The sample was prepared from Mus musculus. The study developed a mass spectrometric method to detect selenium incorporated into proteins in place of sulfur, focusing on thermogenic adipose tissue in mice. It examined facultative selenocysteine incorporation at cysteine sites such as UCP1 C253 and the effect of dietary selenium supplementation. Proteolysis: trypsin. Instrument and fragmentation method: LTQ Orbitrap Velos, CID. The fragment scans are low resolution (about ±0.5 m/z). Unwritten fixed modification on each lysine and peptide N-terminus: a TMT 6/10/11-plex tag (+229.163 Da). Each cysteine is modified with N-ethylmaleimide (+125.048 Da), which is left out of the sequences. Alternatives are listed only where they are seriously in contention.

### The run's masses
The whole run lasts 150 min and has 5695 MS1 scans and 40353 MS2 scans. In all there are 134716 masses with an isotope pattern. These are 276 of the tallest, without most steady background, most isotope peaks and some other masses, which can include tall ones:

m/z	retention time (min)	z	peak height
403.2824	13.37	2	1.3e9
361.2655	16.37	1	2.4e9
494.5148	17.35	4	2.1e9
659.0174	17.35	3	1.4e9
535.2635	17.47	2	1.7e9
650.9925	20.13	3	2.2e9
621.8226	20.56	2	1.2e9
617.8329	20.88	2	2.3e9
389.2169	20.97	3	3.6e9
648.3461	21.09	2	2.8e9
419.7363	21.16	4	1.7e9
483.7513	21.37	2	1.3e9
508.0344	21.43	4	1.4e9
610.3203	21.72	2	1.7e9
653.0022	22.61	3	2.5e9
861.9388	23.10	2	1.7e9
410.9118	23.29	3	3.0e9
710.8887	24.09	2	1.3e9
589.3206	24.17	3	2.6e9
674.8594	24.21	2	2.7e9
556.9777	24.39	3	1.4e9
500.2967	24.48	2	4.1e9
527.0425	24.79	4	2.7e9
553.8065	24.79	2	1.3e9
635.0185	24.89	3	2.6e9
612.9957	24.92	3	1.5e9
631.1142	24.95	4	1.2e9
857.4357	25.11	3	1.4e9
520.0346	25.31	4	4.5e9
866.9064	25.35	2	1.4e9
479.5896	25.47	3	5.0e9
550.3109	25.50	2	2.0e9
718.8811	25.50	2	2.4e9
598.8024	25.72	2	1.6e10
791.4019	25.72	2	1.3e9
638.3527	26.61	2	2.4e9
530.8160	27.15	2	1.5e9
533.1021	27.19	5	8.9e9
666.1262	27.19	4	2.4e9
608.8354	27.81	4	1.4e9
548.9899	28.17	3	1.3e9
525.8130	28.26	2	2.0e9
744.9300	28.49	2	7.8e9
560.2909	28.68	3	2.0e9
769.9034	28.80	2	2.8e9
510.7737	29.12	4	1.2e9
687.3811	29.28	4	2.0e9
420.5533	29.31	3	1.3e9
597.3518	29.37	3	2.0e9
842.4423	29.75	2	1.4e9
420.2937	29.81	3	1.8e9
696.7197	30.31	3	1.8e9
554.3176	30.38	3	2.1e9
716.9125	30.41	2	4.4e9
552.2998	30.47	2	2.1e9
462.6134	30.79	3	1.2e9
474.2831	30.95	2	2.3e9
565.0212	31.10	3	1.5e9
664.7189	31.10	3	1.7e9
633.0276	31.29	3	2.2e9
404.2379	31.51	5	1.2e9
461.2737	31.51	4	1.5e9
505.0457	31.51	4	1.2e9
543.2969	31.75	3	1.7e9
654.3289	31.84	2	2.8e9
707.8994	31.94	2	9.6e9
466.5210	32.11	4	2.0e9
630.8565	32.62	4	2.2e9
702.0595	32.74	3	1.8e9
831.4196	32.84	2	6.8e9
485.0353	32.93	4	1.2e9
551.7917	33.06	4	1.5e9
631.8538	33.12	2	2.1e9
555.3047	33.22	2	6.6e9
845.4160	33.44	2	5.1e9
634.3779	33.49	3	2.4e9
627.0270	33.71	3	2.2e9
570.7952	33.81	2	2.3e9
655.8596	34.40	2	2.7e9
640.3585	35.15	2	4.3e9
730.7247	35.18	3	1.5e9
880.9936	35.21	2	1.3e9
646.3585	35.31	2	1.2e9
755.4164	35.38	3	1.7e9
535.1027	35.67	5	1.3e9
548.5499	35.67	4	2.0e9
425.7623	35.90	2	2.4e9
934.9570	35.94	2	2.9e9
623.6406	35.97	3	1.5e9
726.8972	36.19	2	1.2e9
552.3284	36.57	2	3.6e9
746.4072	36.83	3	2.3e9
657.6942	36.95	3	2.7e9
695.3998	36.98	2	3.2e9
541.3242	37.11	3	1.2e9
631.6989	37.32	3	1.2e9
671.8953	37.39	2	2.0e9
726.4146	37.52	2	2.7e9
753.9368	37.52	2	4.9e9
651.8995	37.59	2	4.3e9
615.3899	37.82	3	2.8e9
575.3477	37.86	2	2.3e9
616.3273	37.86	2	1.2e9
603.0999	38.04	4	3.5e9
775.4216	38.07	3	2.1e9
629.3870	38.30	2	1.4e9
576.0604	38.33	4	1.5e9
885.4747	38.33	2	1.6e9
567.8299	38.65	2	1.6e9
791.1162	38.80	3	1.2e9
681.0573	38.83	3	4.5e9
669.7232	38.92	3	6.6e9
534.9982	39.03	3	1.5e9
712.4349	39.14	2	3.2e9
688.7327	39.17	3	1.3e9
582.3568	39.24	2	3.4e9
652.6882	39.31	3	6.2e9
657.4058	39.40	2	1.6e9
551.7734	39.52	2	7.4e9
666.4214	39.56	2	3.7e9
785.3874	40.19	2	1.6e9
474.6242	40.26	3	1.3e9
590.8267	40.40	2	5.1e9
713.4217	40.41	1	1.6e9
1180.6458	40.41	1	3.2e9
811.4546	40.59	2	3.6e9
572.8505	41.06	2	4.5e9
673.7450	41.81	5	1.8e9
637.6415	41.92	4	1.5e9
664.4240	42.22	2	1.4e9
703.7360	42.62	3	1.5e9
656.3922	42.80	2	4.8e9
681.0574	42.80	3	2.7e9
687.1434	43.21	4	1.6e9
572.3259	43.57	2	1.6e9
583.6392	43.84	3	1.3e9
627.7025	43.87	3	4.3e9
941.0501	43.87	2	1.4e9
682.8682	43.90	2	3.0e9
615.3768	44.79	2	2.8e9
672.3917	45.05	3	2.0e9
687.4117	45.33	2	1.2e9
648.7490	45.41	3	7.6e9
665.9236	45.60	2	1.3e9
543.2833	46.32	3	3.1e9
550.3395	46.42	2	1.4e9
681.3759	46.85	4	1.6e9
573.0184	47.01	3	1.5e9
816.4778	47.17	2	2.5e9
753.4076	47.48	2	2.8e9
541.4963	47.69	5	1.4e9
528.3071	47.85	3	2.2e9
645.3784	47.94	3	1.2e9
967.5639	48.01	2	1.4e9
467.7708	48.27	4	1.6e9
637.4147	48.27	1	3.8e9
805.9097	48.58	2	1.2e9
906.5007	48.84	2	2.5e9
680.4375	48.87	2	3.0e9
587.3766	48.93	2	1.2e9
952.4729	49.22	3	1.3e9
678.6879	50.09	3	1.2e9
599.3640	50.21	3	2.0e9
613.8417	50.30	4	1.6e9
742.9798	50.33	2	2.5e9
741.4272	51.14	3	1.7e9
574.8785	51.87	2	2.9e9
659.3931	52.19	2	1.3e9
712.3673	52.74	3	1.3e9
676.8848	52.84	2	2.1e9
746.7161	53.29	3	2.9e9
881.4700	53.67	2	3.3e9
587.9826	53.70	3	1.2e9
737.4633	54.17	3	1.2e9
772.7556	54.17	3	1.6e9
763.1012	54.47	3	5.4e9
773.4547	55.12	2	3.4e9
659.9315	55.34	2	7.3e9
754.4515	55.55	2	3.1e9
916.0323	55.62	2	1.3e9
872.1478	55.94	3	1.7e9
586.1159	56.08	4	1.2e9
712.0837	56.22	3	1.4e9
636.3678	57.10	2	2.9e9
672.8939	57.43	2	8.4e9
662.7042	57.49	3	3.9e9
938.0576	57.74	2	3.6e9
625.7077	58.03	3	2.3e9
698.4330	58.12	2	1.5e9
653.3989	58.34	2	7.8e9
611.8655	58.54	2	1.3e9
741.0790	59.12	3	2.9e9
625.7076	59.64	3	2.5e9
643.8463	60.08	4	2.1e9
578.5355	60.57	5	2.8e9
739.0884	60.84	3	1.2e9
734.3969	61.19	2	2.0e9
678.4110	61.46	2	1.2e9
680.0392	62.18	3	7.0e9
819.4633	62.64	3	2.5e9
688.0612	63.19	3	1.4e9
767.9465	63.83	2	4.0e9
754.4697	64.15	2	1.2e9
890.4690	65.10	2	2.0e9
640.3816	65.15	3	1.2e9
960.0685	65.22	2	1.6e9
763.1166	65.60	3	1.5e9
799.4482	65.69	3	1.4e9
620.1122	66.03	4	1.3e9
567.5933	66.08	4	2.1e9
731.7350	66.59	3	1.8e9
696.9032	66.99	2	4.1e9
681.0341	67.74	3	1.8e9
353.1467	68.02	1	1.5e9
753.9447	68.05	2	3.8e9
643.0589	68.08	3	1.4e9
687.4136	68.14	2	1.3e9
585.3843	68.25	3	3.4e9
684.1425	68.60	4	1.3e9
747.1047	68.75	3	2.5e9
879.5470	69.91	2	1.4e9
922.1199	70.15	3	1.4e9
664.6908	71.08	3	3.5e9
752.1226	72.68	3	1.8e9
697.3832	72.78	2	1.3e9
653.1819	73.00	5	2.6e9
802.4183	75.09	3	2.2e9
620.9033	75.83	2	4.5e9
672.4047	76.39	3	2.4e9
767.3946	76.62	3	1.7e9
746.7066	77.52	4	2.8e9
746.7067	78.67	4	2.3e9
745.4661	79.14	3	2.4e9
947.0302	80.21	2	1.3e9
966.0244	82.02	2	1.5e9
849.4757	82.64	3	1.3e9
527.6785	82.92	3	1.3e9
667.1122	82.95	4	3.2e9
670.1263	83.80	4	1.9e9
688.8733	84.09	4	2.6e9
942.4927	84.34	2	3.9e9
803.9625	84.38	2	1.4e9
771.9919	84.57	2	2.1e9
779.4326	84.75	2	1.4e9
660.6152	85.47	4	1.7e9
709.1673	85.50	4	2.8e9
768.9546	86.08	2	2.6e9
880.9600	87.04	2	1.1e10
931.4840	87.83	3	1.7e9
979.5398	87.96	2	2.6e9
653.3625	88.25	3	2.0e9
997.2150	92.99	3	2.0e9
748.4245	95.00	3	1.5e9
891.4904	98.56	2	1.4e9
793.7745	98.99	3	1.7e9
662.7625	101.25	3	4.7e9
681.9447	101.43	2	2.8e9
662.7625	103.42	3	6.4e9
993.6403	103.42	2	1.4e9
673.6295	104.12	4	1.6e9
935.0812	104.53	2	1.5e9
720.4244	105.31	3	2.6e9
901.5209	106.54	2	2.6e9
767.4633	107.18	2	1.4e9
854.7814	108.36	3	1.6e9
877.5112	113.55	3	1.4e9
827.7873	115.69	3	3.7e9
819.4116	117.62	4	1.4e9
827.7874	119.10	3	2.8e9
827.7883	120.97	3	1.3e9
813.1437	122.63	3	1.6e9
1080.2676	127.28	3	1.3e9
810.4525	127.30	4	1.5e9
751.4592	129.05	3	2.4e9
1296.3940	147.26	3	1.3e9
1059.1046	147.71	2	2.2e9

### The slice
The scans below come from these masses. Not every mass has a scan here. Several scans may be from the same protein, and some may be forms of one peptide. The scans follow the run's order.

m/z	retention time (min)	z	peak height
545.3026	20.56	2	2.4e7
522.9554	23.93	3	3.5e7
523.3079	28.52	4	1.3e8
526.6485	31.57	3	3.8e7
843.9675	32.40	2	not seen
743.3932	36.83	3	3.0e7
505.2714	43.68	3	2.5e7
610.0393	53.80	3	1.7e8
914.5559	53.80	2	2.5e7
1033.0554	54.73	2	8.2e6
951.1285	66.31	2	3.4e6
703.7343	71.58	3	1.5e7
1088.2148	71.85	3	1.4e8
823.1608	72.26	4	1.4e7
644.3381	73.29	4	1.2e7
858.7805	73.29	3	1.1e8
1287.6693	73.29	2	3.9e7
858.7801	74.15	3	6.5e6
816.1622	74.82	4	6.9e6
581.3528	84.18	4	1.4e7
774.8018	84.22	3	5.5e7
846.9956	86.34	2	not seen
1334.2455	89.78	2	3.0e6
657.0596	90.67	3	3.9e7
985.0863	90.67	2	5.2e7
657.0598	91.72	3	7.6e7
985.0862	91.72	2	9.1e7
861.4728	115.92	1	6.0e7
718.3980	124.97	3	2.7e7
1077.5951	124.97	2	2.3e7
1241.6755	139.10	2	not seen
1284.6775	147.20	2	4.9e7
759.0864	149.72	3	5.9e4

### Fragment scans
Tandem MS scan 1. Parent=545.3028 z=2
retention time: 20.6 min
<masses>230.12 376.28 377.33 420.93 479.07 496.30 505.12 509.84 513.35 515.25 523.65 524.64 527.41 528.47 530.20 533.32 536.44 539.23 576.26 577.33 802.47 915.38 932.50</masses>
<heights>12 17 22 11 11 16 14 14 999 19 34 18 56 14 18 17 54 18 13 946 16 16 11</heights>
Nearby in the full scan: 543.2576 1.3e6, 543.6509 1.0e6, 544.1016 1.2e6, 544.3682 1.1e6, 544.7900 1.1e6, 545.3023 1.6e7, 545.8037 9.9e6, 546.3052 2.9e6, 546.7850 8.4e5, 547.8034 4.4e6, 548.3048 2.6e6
Interpretation: unidentified

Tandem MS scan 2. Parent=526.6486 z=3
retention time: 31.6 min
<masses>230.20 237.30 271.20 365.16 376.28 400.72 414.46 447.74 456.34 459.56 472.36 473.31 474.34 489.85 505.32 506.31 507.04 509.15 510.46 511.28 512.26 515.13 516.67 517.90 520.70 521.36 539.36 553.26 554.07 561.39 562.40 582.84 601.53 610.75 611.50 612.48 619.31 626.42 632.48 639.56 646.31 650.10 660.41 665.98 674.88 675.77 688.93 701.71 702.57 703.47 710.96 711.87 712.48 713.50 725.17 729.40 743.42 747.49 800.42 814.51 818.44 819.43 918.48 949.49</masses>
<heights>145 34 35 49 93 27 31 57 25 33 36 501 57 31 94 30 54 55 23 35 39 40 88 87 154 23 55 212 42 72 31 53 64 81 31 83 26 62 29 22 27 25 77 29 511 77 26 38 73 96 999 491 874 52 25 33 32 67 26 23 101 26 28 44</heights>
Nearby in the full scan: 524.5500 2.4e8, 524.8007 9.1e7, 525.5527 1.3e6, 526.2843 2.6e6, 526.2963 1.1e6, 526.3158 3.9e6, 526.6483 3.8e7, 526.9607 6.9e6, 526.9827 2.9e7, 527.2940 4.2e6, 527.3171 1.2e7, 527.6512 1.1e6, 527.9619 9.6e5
Interpretation: PSFVSAMRPK, 99%
Explained peaks: 376.28 is y1 | 473.31 is y2 | 918.48 is y6 | 582.84 is y8^2 | 626.42 is y9^2 | 561.39 is b3 | 660.41 is b4 | 747.49 is b5 | 818.44 is b6 | 949.49 is b7 | 553.26 is b8^2 | 456.34 is y2-NH3 | 612.48 is y3-NH3 | 743.42 is y4-NH3 | 729.40 is b5-H2O | 800.42 is b6-H2O | 520.70 is p-H2O^3 | 474.34 is y2 M+1 | 562.40 is b3 M+1 | 819.43 is b6 M+1

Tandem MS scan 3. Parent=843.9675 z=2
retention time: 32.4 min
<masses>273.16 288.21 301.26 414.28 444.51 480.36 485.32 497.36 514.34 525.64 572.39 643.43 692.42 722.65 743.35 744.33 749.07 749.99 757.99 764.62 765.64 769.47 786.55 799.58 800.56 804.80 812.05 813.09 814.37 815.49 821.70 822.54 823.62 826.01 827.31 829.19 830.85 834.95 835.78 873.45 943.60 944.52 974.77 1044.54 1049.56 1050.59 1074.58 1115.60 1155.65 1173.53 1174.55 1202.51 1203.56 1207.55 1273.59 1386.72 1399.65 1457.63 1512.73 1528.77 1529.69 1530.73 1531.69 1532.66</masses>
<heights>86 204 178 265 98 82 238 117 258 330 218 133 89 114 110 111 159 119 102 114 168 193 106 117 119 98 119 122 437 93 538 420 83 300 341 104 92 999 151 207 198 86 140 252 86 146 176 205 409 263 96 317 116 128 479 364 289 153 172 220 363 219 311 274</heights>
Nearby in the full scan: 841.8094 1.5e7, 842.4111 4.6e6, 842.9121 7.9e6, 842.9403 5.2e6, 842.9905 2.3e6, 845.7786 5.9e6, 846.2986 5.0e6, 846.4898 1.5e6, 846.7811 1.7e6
Interpretation: AIASATEGGSVPQ[Deamidated]IR, 98%
Explained peaks: 288.21 is y2 | 514.34 is y4 | 814.37 is y8 | 943.60 is y9 | 1044.54 is y10 | 1115.60 is y11 | 1202.51 is y12 | 1273.59 is y13 | 1386.72 is y14 | 301.26 is b1 | 414.28 is b2 | 485.32 is b3 | 572.39 is b4 | 643.43 is b5 | 744.33 is b6 | 873.45 is b7 | 1074.58 is b10 | 1173.53 is b11 | 1399.65 is b13 | 1512.73 is b14 | 497.36 is y4-NH3 | 1155.65 is b11-H2O | 273.16 is a1 | 834.95 is p-H2O^2 | 815.49 is y8 M+1 | 944.52 is y9 M+1 | 1174.55 is b11 M+1 | 1203.56 is y12 M+1

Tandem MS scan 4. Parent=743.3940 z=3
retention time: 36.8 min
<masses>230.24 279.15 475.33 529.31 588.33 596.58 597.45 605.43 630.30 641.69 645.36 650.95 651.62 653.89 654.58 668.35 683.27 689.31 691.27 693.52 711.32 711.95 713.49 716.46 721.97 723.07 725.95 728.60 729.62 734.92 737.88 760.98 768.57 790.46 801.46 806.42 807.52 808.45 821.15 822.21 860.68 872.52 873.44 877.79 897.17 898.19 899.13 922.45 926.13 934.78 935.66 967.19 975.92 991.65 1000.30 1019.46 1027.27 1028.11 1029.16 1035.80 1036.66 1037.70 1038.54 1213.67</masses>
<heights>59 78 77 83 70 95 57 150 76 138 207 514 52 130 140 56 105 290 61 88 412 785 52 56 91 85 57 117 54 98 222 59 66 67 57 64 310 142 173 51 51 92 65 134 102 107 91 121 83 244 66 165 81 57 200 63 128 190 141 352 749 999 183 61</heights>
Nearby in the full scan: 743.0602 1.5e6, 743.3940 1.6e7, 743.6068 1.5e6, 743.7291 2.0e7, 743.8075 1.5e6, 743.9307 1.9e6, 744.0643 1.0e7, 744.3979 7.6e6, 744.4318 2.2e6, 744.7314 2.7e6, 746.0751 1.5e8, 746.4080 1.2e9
Interpretation: not identified

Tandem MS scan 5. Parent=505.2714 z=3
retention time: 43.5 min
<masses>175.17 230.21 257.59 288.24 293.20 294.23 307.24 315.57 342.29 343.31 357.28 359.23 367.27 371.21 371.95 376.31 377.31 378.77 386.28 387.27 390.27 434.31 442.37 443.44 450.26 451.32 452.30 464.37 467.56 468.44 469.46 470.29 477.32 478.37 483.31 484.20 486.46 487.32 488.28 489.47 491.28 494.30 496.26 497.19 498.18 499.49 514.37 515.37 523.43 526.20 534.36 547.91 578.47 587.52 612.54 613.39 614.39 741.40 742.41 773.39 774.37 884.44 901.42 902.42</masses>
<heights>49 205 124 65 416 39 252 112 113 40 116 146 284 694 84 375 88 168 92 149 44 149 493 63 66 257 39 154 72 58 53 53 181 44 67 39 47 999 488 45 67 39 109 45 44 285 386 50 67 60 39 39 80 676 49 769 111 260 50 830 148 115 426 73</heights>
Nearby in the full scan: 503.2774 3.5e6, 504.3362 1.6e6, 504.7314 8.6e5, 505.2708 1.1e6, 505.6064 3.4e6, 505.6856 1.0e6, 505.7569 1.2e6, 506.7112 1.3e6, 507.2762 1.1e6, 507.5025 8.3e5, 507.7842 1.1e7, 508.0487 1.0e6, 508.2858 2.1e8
Interpretation: HFVQWCALR, 99%
Explained peaks: 175.17 is y1 | 288.24 is y2 | 359.23 is y3 | 773.39 is y5 | 387.27 is y5^2 | 901.42 is y6 | 451.32 is y6^2 | 367.27 is b1 | 514.37 is b2 | 257.59 is b2^2 | 613.39 is b3 | 307.24 is b3^2 | 741.40 is b4 | 371.21 is b4^2 | 464.37 is b5^2 | 578.47 is b6^2 | 342.29 is y3-NH3 | 884.44 is y6-NH3 | 496.26 is b2-H2O | 499.49 is p-H2O^3 | 497.19 is b2-H2O M+1 | 515.37 is b2 M+1 | 614.39 is b3 M+1 | 742.41 is b4 M+1 | 774.37 is y5 M+1 | 902.42 is y6 M+1

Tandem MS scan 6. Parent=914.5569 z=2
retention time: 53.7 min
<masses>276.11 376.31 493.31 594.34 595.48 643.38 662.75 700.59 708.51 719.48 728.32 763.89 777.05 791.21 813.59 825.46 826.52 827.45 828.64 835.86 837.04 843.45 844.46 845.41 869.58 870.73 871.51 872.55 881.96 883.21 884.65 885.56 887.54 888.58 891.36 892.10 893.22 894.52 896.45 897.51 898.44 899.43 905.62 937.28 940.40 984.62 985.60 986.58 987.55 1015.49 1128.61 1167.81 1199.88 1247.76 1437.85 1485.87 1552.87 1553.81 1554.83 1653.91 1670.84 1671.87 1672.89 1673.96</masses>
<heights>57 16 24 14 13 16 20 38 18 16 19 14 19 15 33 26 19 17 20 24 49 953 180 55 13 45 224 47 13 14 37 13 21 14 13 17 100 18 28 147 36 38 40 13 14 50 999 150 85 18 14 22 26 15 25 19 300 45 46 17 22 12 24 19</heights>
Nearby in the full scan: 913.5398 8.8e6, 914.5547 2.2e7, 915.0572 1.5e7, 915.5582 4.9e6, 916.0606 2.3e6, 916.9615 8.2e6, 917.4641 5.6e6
Interpretation: IKLGDPLLEDTR, 99%
Explained peaks: 276.11 is y2 | 843.45 is y7 | 700.59 is b2 | 813.59 is b3 | 870.73 is b4 | 985.60 is b5 | 1437.85 is b9 | 1552.87 is b10 | 825.46 is y7-H2O | 1167.81 is a7 | 905.62 is p-H2O^2 | 844.46 is y7 M+1 | 986.58 is b5 M+1 | 1553.81 is b10 M+1

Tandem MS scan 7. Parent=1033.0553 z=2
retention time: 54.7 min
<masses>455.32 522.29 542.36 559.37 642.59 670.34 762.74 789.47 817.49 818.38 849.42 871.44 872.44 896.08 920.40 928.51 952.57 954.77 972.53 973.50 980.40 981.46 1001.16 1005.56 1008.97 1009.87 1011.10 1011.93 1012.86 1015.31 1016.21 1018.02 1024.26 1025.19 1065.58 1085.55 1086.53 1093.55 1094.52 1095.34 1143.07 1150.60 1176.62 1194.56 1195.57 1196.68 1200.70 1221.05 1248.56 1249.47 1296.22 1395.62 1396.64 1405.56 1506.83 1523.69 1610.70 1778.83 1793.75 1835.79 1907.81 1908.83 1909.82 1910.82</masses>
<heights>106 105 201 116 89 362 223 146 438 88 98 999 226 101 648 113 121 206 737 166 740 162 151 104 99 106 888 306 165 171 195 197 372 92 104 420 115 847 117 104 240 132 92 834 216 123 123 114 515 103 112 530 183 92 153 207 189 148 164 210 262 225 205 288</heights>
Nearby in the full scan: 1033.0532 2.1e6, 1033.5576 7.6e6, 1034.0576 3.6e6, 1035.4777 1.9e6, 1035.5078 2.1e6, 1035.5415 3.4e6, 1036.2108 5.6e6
Interpretation: GPASQFYITPNTSLSPR, 99%
Explained peaks: 559.37 is y5 | 871.44 is y8 | 972.53 is y9 | 1085.55 is y10 | 1248.56 is y11 | 1395.62 is y12 | 1523.69 is y13 | 1610.70 is y14 | 1778.83 is y16 | 455.32 is b3 | 542.36 is b4 | 670.34 is b5 | 817.49 is b6 | 980.40 is b7 | 1093.55 is b8 | 1194.56 is b9 | 1405.56 is b11 | 1506.83 is b12 | 1793.75 is b15 | 1176.62 is b9-H2O | 789.47 is a6 | 1065.58 is a8 | 1024.26 is p-H2O^2 | 818.38 is b6 M+1 | 872.44 is y8 M+1 | 973.50 is y9 M+1 | 981.46 is b7 M+1 | 1086.53 is y10 M+1 | 1094.52 is b8 M+1 | 1195.57 is b9 M+1 | 1249.47 is y11 M+1 | 1396.64 is y12 M+1

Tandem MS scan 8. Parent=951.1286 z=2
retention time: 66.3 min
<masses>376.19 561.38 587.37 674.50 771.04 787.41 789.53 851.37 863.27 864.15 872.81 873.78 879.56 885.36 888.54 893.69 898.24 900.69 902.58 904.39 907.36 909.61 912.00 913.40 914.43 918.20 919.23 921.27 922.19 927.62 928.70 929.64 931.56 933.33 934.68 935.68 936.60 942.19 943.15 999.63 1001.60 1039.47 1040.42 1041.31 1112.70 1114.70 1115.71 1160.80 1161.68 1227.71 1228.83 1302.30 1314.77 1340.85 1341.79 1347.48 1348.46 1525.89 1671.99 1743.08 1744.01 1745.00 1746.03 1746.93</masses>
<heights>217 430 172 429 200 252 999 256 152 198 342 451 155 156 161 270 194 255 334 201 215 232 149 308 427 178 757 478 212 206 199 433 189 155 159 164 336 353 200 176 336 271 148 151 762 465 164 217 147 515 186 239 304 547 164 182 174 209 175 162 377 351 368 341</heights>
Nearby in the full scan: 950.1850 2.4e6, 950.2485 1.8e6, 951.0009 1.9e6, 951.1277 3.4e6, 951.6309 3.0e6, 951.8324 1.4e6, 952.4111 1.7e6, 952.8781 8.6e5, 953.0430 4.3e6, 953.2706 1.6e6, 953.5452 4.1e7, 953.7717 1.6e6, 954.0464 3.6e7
Interpretation: KSDIVLLLGQK, 99%
Explained peaks: 376.19 is y1 | 561.38 is y3 | 787.41 is y5 | 900.69 is y6 | 999.63 is y7 | 1112.70 is y8 | 1227.71 is y9 | 1314.77 is y10 | 587.37 is b1 | 789.53 is b3 | 902.58 is b4 | 1001.60 is b5 | 1114.70 is b6 | 1340.85 is b8 | 1525.89 is b10 | 674.50 is y4 or b2 | 942.19 is p-H2O^2 | 1115.71 is b6 M+1 | 1228.83 is y9 M+1 | 1341.79 is b8 M+1

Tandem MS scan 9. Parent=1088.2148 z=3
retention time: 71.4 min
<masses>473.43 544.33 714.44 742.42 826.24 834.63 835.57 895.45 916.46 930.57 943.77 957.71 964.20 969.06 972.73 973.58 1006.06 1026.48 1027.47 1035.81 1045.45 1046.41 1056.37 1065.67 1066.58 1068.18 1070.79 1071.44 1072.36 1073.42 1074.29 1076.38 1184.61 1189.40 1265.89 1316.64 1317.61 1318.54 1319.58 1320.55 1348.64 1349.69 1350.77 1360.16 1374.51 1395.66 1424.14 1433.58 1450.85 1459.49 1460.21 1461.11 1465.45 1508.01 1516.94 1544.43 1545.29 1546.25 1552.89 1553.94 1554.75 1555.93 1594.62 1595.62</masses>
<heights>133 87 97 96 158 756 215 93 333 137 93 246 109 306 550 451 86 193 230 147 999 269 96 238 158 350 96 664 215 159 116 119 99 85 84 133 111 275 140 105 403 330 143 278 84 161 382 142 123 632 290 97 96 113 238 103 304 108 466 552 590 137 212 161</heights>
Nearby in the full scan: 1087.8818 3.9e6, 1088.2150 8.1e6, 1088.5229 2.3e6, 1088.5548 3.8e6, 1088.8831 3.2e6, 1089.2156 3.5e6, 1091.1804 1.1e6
Interpretation: DAGASTYMYEFEYRPSFVSAMRPK via the M+1 peak, 99%
Explained peaks: 473.43 is y2 | 1348.64 is y10 | 834.63 is y12^2 | 972.73 is y14^2 | 1265.89 is y18^2 | 1360.16 is y20^2 | 1424.14 is y22^2 | 1459.49 is y23^2 | 544.33 is b4 | 895.45 is b7 | 1026.48 is b8 | 1189.40 is b9 | 1318.54 is b10 | 1594.62 is b12 | 957.71 is b14^2 | 1006.06 is b15^2 | 742.42 is y4-H2O | 714.44 is b6-H2O | 930.57 is y21^3 or b22^3 | 1319.58 is b10 M+1 | 1349.69 is y10 M+1 | 1595.62 is b12 M+1

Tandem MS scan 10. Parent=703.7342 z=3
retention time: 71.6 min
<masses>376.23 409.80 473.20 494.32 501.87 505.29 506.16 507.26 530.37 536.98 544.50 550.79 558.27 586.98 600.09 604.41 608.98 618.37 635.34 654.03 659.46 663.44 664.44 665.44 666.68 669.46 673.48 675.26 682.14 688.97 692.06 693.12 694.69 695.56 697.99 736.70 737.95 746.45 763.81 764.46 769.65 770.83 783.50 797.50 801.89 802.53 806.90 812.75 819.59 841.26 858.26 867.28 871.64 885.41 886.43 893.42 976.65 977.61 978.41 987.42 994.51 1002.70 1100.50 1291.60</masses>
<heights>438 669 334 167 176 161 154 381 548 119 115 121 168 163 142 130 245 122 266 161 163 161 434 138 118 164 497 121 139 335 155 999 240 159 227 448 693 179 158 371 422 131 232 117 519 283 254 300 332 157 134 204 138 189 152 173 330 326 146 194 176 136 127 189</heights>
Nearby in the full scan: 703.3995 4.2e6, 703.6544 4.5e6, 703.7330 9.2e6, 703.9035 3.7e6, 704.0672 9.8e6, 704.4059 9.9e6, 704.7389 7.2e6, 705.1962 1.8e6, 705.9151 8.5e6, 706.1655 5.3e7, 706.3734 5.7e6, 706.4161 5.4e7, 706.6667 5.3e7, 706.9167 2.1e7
Interpretation: GIRFDLALTEEQMK, 99%
Explained peaks: 376.23 is y1 | 507.26 is y2 | 635.34 is y3 | 764.46 is y4 | 893.42 is y5 | 994.51 is y6 | 1291.60 is y9 | 409.80 is b5^2 | 1002.70 is b7 | 501.87 is b7^2 | 558.27 is b8^2 | 608.98 is b9^2 | 673.48 is b10^2 | 737.95 is b11^2 | 801.89 is b12^2 | 618.37 is y3-NH3 | 746.45 is y4-H2O | 664.44 is b10-H2O^2 | 697.99 is p-H2O^3

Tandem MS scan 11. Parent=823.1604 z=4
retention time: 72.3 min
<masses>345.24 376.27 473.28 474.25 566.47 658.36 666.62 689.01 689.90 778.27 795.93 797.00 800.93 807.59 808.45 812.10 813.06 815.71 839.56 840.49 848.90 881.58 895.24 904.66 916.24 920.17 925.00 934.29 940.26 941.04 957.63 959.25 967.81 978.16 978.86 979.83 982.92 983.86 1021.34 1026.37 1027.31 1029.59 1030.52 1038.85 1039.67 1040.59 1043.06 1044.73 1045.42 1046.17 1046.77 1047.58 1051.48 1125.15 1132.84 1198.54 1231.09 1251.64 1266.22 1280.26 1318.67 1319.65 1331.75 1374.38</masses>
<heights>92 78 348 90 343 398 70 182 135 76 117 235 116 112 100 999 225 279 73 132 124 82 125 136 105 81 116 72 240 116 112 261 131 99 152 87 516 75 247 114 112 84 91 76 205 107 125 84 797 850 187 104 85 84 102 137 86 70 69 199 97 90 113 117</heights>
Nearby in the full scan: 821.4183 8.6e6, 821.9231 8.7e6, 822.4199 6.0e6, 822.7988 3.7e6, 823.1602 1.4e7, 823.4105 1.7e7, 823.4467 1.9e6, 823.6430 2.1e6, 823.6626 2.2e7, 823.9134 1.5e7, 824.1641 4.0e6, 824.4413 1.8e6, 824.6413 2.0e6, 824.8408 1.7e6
Interpretation: DAGASTYMYEFEYRPSFVS[Formyl]AMRPK, 55%; else DAGASTYMYEFEYRPS[Formyl]FVSAMRPK, 25%; else anything else, 20%
The doubt is over which residue is modified.
Explained peaks, assuming the first: 376.27 is y1 | 473.28 is y2 | 1045.42 is y7 | 689.01 is y10^2 | 848.90 is y12^2 | 566.47 is y12^3 | 658.36 is y14^3 | 1051.48 is y15^2 | 1132.84 is y16^2 | 1198.54 is y17^2 | 916.24 is y20^3 | 982.92 is y23^3 | 345.24 is b1 | 895.24 is b7 | 1026.37 is b8 | 1318.67 is b10 | 957.63 is b14^2 | 839.56 is y12-H2O^2 | 474.25 is y2 M+1 | 1319.65 is b10 M+1

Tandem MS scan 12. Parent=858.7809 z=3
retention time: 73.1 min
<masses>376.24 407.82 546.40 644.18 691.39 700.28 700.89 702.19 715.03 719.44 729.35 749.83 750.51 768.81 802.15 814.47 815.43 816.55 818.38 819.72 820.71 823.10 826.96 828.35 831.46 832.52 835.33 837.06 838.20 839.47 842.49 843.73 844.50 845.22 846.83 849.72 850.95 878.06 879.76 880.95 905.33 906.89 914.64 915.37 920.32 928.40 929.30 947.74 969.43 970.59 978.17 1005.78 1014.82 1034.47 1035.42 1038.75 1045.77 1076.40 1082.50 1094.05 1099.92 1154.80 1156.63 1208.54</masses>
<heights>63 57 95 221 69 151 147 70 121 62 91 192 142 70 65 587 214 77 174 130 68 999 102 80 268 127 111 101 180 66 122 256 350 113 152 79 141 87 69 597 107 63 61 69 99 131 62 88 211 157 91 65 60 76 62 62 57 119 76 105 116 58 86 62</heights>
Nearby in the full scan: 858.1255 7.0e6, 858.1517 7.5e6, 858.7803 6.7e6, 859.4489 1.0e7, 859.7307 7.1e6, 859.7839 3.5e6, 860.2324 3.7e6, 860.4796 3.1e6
Interpretation: EQGATVLCGGEVYVPEDPK, 90%
Explained peaks: 376.24 is y1 | 814.47 is y5 | 407.82 is y5^2 | 1076.40 is y7 | 928.40 is b7 | 1156.63 is b8 | 749.83 is b12^2 | 831.46 is b13^2 | 691.39 is b11-H2O^2 | 700.28 is b11^2 or y4-NH3 | 929.30 is b7 M+1

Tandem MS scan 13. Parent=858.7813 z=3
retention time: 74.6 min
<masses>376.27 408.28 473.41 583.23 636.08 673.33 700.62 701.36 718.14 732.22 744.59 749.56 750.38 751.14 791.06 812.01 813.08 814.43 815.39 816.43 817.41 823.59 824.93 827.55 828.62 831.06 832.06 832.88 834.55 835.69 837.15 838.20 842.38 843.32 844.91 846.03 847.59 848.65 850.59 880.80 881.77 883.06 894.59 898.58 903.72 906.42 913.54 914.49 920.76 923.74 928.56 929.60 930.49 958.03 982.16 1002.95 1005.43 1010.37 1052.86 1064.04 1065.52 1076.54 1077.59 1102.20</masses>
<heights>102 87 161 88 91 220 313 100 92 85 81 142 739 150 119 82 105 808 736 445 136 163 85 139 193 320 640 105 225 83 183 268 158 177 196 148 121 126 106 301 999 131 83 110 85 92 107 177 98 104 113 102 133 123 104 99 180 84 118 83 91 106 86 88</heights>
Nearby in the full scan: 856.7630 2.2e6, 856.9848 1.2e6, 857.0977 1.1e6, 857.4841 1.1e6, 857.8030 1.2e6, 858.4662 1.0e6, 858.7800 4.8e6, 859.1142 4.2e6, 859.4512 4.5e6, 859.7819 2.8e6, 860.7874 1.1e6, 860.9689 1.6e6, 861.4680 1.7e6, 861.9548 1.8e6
The same precursor as scan 12, but 2 min later. The peaks in common include that scan's b7, y1, y5 and y7.
Interpretation: EQGATVLCGGEVYVPEDPK, 90%
Explained peaks: 376.27 is y1 | 473.41 is y2 | 814.43 is y5 | 913.54 is y6 | 1076.54 is y7 | 928.56 is b7 | 636.08 is b10^2 | 700.62 is b11^2 | 880.80 is y13^2 or b14^2 | 1077.59 is y7 M+1

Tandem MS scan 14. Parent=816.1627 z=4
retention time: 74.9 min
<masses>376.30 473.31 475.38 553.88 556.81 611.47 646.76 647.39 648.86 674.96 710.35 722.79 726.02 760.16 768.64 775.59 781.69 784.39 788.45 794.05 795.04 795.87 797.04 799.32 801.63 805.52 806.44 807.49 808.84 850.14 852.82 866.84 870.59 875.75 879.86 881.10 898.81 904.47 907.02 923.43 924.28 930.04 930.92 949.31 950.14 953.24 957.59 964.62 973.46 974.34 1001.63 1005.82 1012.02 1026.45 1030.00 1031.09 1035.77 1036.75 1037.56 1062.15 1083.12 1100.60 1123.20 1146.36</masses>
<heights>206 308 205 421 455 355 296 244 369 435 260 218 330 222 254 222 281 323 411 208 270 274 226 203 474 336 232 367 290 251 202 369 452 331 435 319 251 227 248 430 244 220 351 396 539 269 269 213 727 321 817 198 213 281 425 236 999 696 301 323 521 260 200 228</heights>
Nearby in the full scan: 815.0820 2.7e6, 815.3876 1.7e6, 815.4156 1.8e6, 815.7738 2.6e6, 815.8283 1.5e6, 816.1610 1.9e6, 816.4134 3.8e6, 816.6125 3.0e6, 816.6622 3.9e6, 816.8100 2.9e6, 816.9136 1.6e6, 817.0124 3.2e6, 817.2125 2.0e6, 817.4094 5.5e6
Interpretation: DAGASTYMYEFEYRPSFVSAMRPK, 99%
Explained peaks: 376.30 is y1 | 556.81 is y12^3 | 648.86 is y14^3 | 907.02 is y20^3 | 973.46 is y23^3 | 1026.45 is b8 | 879.86 is b13^2 | 957.59 is b14^2 | 1005.82 is b15^2 | 1123.20 is b17^2 | 611.47 is y3-H2O | 870.59 is b13-H2O^2 | 473.31 is y2 or b3

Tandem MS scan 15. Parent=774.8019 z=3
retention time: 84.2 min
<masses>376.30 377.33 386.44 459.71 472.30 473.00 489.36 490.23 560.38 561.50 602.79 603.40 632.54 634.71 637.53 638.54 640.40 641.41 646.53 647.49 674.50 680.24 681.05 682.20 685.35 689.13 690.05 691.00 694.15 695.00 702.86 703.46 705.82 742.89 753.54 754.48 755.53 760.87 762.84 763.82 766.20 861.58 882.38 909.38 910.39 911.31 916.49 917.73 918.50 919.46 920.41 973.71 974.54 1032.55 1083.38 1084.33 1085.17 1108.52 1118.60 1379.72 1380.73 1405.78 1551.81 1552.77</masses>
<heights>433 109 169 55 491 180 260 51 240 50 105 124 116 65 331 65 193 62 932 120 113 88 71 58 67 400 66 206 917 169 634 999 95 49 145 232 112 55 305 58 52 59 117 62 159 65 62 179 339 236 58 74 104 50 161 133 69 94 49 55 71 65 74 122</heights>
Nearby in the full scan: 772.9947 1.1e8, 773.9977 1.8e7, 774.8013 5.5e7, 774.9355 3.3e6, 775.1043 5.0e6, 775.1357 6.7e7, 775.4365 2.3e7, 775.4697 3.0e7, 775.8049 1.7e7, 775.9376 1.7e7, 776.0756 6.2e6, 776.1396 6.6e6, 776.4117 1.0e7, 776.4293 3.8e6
Interpretation: IKQDFNSLFPNAIK, 99%
Explained peaks: 376.30 is y1 | 489.36 is y2 | 560.38 is y3 | 674.50 is y4 | 386.44 is y5^2 | 918.50 is y6 | 459.71 is y6^2 | 1118.60 is y8 | 1379.72 is y10 | 472.30 is b4^2 | 602.79 is b6^2 | 646.53 is b7^2 | 702.86 is b8^2 | 1551.81 is b9 | 882.38 is b11^2 | 917.73 is b12^2 | 974.54 is b13^2 | 753.54 is y5-H2O | 754.48 is y5-NH3 | 637.53 is b7-H2O^2 | 694.15 is b8-H2O^2 | 377.33 is y1 M+1 | 490.23 is y2 M+1 | 561.50 is y3 M+1 | 755.53 is y5-NH3 M+1 | 919.46 is y6 M+1

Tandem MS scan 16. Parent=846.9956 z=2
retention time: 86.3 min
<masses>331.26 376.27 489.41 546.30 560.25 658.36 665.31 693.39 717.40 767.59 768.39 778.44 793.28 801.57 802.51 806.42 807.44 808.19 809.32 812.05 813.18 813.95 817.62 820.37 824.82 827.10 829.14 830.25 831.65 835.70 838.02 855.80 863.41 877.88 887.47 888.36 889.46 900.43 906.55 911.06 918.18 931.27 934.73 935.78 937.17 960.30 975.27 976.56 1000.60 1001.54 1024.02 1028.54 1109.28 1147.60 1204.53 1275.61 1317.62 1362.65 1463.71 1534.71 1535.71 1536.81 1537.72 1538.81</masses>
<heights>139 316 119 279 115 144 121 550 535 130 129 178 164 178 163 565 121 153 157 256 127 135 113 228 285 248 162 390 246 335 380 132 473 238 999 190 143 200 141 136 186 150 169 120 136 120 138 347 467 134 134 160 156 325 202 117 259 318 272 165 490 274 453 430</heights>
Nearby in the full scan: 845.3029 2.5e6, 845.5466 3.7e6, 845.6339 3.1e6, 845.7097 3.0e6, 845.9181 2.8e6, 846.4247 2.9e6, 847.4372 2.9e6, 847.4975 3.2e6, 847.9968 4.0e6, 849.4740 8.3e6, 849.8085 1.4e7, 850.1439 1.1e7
Interpretation: TSQFLGICIK, 99%
Explained peaks: 376.27 is y1 | 489.41 is y2 | 717.40 is y3 | 887.47 is y5 | 1000.60 is y6 | 1147.60 is y7 | 1275.61 is y8 | 1362.65 is y9 | 331.26 is b1 | 546.30 is b3 | 693.39 is b4 | 806.42 is b5 | 863.41 is b6 | 976.56 is b7 | 1204.53 is b8 | 1317.62 is b9 | 665.31 is a4 | 778.44 is a5 | 838.02 is p-H2O^2 | 807.44 is b5 M+1 | 888.36 is y5 M+1 | 1001.54 is y6 M+1

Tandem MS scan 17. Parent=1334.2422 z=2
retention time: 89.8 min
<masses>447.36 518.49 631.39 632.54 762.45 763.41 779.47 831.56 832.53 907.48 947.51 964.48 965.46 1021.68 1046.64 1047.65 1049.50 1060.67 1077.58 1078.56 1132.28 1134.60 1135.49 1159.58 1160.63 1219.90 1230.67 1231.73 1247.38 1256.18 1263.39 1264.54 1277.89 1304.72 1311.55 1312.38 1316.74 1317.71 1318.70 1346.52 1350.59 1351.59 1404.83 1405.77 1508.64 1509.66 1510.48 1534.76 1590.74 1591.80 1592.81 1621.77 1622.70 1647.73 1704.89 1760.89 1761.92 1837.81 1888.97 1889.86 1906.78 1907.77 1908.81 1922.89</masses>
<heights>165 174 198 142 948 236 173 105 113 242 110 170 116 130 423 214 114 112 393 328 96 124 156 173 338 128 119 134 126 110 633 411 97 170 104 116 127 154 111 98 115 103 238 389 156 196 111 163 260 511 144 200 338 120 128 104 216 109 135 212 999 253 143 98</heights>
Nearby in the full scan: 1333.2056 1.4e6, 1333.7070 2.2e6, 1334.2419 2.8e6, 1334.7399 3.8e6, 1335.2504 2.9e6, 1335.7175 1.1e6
Interpretation: VFSSEQGLGESSALSQSIIAAK, 99%
Explained peaks: 447.36 is y2 | 518.49 is y3 | 631.39 is y4 | 831.56 is y6 | 1046.64 is y8 | 1159.58 is y9 | 1230.67 is y10 | 1317.71 is y11 | 1404.83 is y12 | 1590.74 is y14 | 1760.89 is y16 | 1888.97 is y17 | 779.47 is b5 | 907.48 is b6 | 964.48 is b7 | 1077.58 is b8 | 1134.60 is b9 | 1263.39 is b10 | 1350.59 is b11 | 1508.64 is b13 | 1621.77 is b14 | 947.51 is b7-NH3 | 1060.67 is b8-NH3 | 1049.50 is a8 | 965.46 is b7 M+1 | 1047.65 is y8 M+1 | 1078.56 is b8 M+1 | 1264.54 is b10 M+1 | 1318.70 is y11 M+1 | 1351.59 is b11 M+1

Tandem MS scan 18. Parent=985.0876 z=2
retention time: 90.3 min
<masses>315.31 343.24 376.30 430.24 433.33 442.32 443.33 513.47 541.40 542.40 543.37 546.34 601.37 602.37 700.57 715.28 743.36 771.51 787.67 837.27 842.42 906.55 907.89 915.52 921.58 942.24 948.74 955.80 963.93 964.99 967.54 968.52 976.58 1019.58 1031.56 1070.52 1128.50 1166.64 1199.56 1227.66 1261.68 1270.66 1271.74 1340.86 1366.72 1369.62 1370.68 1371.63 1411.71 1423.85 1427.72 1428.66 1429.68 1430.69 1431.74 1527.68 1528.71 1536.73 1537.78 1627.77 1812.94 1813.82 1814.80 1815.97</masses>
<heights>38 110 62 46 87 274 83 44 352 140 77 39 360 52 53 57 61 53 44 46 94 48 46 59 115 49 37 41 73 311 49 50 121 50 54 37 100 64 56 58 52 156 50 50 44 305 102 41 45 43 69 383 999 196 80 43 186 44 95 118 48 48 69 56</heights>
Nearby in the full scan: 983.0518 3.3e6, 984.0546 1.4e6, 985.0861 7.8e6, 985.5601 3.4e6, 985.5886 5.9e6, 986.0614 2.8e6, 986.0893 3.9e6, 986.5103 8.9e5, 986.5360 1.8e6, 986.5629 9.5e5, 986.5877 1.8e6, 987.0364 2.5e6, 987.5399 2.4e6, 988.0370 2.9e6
Interpretation: LVVPATQCGSLIGK, 99%
Explained peaks: 376.30 is y1 | 433.33 is y2 | 546.34 is y3 | 1031.56 is y7 | 1428.66 is y11 | 343.24 is b1 | 442.32 is b2 | 541.40 is b3 | 1166.64 is b8 | 1423.85 is b11 | 1536.73 is b12 | 1411.71 is y11-NH3 | 921.58 is b7-NH3 | 315.31 is a1 | 513.47 is a3 | 443.33 is b2 M+1 | 542.40 is b3 M+1

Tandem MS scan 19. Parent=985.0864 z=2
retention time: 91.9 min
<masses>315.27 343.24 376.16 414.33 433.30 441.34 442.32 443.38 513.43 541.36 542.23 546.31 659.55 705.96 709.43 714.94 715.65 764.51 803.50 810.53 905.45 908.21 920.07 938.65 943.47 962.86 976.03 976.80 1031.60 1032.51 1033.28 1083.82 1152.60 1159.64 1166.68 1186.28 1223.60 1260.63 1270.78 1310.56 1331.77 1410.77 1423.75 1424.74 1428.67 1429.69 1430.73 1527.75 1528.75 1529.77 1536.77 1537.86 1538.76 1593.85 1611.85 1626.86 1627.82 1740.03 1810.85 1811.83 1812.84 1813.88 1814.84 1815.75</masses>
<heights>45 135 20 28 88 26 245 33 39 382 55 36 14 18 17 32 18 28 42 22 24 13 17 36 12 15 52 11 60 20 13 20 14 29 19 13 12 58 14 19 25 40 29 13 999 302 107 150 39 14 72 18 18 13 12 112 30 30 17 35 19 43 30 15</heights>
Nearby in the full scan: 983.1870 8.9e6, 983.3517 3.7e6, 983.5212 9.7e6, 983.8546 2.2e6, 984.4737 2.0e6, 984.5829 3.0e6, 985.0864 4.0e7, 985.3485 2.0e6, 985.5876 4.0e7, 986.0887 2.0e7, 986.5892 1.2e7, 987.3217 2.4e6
Same precursor as scan 18, but 2 min later. Recurring here: that scan's b3, b11, b12, y1, y2, y3, y7 and y11.
Interpretation: LVVPATQCGSLIGK, 99%
Explained peaks: 376.16 is y1 | 433.30 is y2 | 546.31 is y3 | 803.50 is y6 | 1031.60 is y7 | 1159.64 is y8 | 1260.63 is y9 | 1331.77 is y10 | 1428.67 is y11 | 714.94 is y11^2 | 1527.75 is y12 | 764.51 is y12^2 | 1626.86 is y13 | 343.24 is b1 | 442.32 is b2 | 541.36 is b3 | 709.43 is b5 | 810.53 is b6 | 938.65 is b7 | 1223.60 is b9 | 1423.75 is b11 | 1536.77 is b12 | 1593.85 is b13 | 1410.77 is y11-H2O | 315.27 is a1 | 414.33 is a2 | 513.43 is a3 | 976.03 is p-H2O^2 | 443.38 is b2 M+1 | 542.23 is b3 M+1 | 1032.51 is y7 M+1 | 1424.74 is b11 M+1 | 1429.69 is y11 M+1 | 1528.75 is y12 M+1 | 1537.86 is b12 M+1 | 1627.82 is y13 M+1

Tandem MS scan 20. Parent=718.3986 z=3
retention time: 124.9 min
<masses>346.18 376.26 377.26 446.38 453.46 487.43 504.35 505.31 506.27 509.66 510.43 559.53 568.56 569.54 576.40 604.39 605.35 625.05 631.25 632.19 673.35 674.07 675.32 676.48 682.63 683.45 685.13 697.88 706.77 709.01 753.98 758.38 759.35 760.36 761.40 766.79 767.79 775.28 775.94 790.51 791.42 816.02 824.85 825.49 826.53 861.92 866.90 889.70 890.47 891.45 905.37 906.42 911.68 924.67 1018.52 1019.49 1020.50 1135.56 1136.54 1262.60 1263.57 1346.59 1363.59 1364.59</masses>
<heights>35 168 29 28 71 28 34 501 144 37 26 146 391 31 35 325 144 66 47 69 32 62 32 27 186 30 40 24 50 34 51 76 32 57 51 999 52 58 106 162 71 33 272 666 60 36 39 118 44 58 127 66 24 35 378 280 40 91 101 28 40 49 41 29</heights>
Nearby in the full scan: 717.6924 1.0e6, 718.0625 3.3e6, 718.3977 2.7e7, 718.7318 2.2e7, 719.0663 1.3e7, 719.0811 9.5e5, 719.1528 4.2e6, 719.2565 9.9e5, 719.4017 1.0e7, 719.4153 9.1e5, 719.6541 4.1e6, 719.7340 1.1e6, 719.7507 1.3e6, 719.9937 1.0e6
Interpretation: EGNEVFLPFTWVEK, 99%
Explained peaks: 376.26 is y1 | 505.31 is y2 | 604.39 is y3 | 790.51 is y4 | 891.45 is y5 | 446.38 is y5^2 | 1135.56 is y7 | 568.56 is y7^2 | 625.05 is y8^2 | 758.38 is b5 | 905.37 is b6 | 1018.52 is b7 | 1262.60 is b9 | 682.63 is b10^2 | 824.85 is b12^2 | 559.53 is y7-H2O^2 | 673.35 is b10-H2O^2 | 889.70 is b13^2 or y13-NH3^2 | 377.26 is y1 M+1 | 506.27 is y2 M+1 | 605.35 is y3 M+1 | 759.35 is b5 M+1 | 791.42 is y4 M+1 | 906.42 is b6 M+1 | 1019.49 is b7 M+1

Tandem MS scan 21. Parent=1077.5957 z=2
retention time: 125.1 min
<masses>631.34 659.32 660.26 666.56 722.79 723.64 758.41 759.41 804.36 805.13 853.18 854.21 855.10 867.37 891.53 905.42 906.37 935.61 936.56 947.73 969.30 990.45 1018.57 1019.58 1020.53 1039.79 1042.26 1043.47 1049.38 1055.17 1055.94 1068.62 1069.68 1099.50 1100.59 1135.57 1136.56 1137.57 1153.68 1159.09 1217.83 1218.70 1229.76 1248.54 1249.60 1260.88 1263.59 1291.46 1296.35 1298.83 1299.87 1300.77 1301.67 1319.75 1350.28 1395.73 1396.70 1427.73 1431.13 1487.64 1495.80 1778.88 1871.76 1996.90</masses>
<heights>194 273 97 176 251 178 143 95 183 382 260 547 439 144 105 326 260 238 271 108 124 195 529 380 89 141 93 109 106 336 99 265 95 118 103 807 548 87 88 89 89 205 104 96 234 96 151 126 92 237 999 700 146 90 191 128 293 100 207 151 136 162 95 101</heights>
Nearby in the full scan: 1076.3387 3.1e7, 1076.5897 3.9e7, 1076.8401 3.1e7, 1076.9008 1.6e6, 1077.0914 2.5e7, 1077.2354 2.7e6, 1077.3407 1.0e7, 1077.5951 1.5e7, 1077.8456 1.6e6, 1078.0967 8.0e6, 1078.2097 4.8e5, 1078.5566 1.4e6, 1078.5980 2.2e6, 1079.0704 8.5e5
Interpretation: EGNEVFLPFTWVEK via the M+1 peak, 60%; else anything else, 40%
Explained peaks: 891.53 is y5 | 1135.57 is y7 | 1248.54 is y8 | 1395.73 is y9 | 659.32 is b4 | 758.41 is b5 | 905.42 is b6 | 1018.57 is b7 | 631.34 is a4 | 660.26 is b4 M+1 | 1019.58 is b7 M+1 | 1136.56 is y7 M+1

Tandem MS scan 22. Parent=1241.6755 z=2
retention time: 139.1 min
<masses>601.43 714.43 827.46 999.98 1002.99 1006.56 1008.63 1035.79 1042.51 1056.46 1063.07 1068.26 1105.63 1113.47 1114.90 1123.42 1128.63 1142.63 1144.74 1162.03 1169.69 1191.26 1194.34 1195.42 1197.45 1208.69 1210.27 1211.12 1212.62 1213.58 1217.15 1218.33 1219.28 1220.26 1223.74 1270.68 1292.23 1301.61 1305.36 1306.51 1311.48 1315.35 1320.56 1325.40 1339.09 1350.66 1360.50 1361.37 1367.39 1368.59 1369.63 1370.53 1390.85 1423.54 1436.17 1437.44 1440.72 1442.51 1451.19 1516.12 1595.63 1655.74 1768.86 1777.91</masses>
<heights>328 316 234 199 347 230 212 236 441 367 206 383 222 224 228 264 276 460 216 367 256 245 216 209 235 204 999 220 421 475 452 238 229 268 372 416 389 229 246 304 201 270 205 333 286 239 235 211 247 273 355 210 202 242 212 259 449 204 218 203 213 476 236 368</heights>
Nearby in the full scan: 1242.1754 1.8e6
Interpretation: QNEIISQAVCALLNSGGGVVR, 90%
Explained peaks: 1270.68 is y12 | 1369.63 is y13 | 1440.72 is y14 | 1655.74 is y16 | 1768.86 is y17 | 1063.07 is y20^2 | 601.43 is b3 | 714.43 is b4 | 827.46 is b5 | 1113.47 is b8 | 1212.62 is b9 | 1042.51 is y11 or b7 | 1370.53 is y13 M+1

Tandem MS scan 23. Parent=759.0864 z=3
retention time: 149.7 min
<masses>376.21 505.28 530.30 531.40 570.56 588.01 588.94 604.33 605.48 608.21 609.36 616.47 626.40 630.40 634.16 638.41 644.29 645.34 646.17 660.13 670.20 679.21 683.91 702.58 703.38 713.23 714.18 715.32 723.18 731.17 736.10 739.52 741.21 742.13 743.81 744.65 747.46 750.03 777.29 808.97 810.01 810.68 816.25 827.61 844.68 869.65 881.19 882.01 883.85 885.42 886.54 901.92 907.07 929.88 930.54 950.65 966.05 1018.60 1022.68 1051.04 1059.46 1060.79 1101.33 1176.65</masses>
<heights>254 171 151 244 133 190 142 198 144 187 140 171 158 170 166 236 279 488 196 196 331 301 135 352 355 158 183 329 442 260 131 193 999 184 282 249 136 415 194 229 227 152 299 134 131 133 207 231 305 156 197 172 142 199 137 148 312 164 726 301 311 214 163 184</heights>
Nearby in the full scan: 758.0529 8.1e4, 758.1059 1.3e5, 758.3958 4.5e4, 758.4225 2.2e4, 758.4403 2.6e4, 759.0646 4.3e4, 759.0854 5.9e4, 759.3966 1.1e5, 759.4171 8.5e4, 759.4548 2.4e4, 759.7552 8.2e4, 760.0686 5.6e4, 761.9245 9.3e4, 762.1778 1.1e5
Interpretation: SITVIGGGFLGSELACALGR, 90%
Explained peaks: 644.29 is y5 | 715.32 is y6 | 531.40 is b3 | 630.40 is b4 | 588.01 is b10^2 | 616.47 is b11^2 | 660.13 is b12^2 | 930.54 is b16^2 | 966.05 is b17^2 | 1022.68 is b18^2 | 1051.04 is b19^2 | 626.40 is y5-H2O

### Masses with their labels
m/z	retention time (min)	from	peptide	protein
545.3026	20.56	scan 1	unlabelled	-
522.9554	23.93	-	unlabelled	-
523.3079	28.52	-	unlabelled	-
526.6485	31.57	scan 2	PSFVSAMRPK	Ces1d
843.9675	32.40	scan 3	AIASATEGGSVPQ[Deamidated]IR	Aifm1
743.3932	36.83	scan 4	unlabelled	-
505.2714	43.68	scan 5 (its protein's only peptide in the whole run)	HFVQWCALR	Samhd1 (or a close relative) (rests on one peptide)
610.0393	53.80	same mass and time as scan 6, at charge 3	IKLGDPLLEDTR	Aldh9a1
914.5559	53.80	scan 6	IKLGDPLLEDTR	Aldh9a1
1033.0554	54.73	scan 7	GPASQFYITPNTSLSPR	Ylpm1
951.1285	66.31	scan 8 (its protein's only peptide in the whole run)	KSDIVLLLGQK	Fer (rests on one peptide)
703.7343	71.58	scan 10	GIRFDLALTEEQMK	Mrpl19
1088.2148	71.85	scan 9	DAGASTYMYEFEYRPSFVSAMRPK via the M+1 peak	Ces1d
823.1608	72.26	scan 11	DAGASTYMYEFEYRPSFVS[Formyl]AMRPK (uncertain)	Ces1d, if the peptide is right
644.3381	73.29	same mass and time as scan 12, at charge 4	EQGATVLCGGEVYVPEDPK	Aldh9a1
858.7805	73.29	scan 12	EQGATVLCGGEVYVPEDPK	Aldh9a1
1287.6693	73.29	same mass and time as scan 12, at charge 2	EQGATVLCGGEVYVPEDPK	Aldh9a1
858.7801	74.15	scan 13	EQGATVLCGGEVYVPEDPK	Aldh9a1
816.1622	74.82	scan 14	DAGASTYMYEFEYRPSFVSAMRPK	Ces1d
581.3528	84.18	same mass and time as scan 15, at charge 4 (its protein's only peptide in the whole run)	IKQDFNSLFPNAIK	Retn (rests on one peptide)
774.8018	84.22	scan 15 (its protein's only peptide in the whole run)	IKQDFNSLFPNAIK	Retn (rests on one peptide)
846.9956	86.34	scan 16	TSQFLGICIK	Mrpl19
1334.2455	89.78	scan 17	VFSSEQGLGESSALSQSIIAAK	Ylpm1
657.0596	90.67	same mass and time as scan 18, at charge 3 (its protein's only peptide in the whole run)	LVVPATQCGSLIGK	Pcbp1 (rests on one peptide)
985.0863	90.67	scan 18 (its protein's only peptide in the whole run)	LVVPATQCGSLIGK	Pcbp1 (rests on one peptide)
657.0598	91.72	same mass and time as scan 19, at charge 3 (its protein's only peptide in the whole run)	LVVPATQCGSLIGK	Pcbp1 (rests on one peptide)
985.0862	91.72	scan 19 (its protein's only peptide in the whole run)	LVVPATQCGSLIGK	Pcbp1 (rests on one peptide)
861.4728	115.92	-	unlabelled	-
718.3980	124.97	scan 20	EGNEVFLPFTWVEK	Glce
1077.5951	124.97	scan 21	EGNEVFLPFTWVEK via the M+1 peak (uncertain)	Glce, if the peptide is right
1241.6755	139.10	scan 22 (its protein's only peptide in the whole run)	QNEIISQAVCALLNSGGGVVR	Slfn5 (rests on one peptide)
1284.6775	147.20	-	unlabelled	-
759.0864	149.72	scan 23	SITVIGGGFLGSELACALGR	Aifm1

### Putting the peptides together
- Scans 2, 9 and 14: 2 peptides of Carboxylesterase 1D (Ces1d, Q8VCT4). These scans cover residues 437-460 of its 565 residues. Scan 11 may belong here too.
- Scans 3 and 23: 2 peptides of Apoptosis-inducing factor 1, mitochondrial (Aifm1, Q9Z0X1). These scans cover residues 112-126 and 301-320 of its 612 residues.
- Scans 6, 12 and 13: 2 peptides of 4-trimethylaminobutyraldehyde dehydrogenase (Aldh9a1, Q9JLJ2). These scans cover residues 315-326 and 348-366 of its 494 residues.
- Scans 7 and 17: 2 peptides of YLP motif-containing protein 1 (Ylpm1, D3YWX2). These scans cover residues 709-730 and 810-826 of its 2139 residues.
- Scans 10 and 16: 2 peptides of Large ribosomal subunit protein bL19m (Mrpl19, Q9D338). These scans cover residues 130-139 and 242-255 of its 292 residues.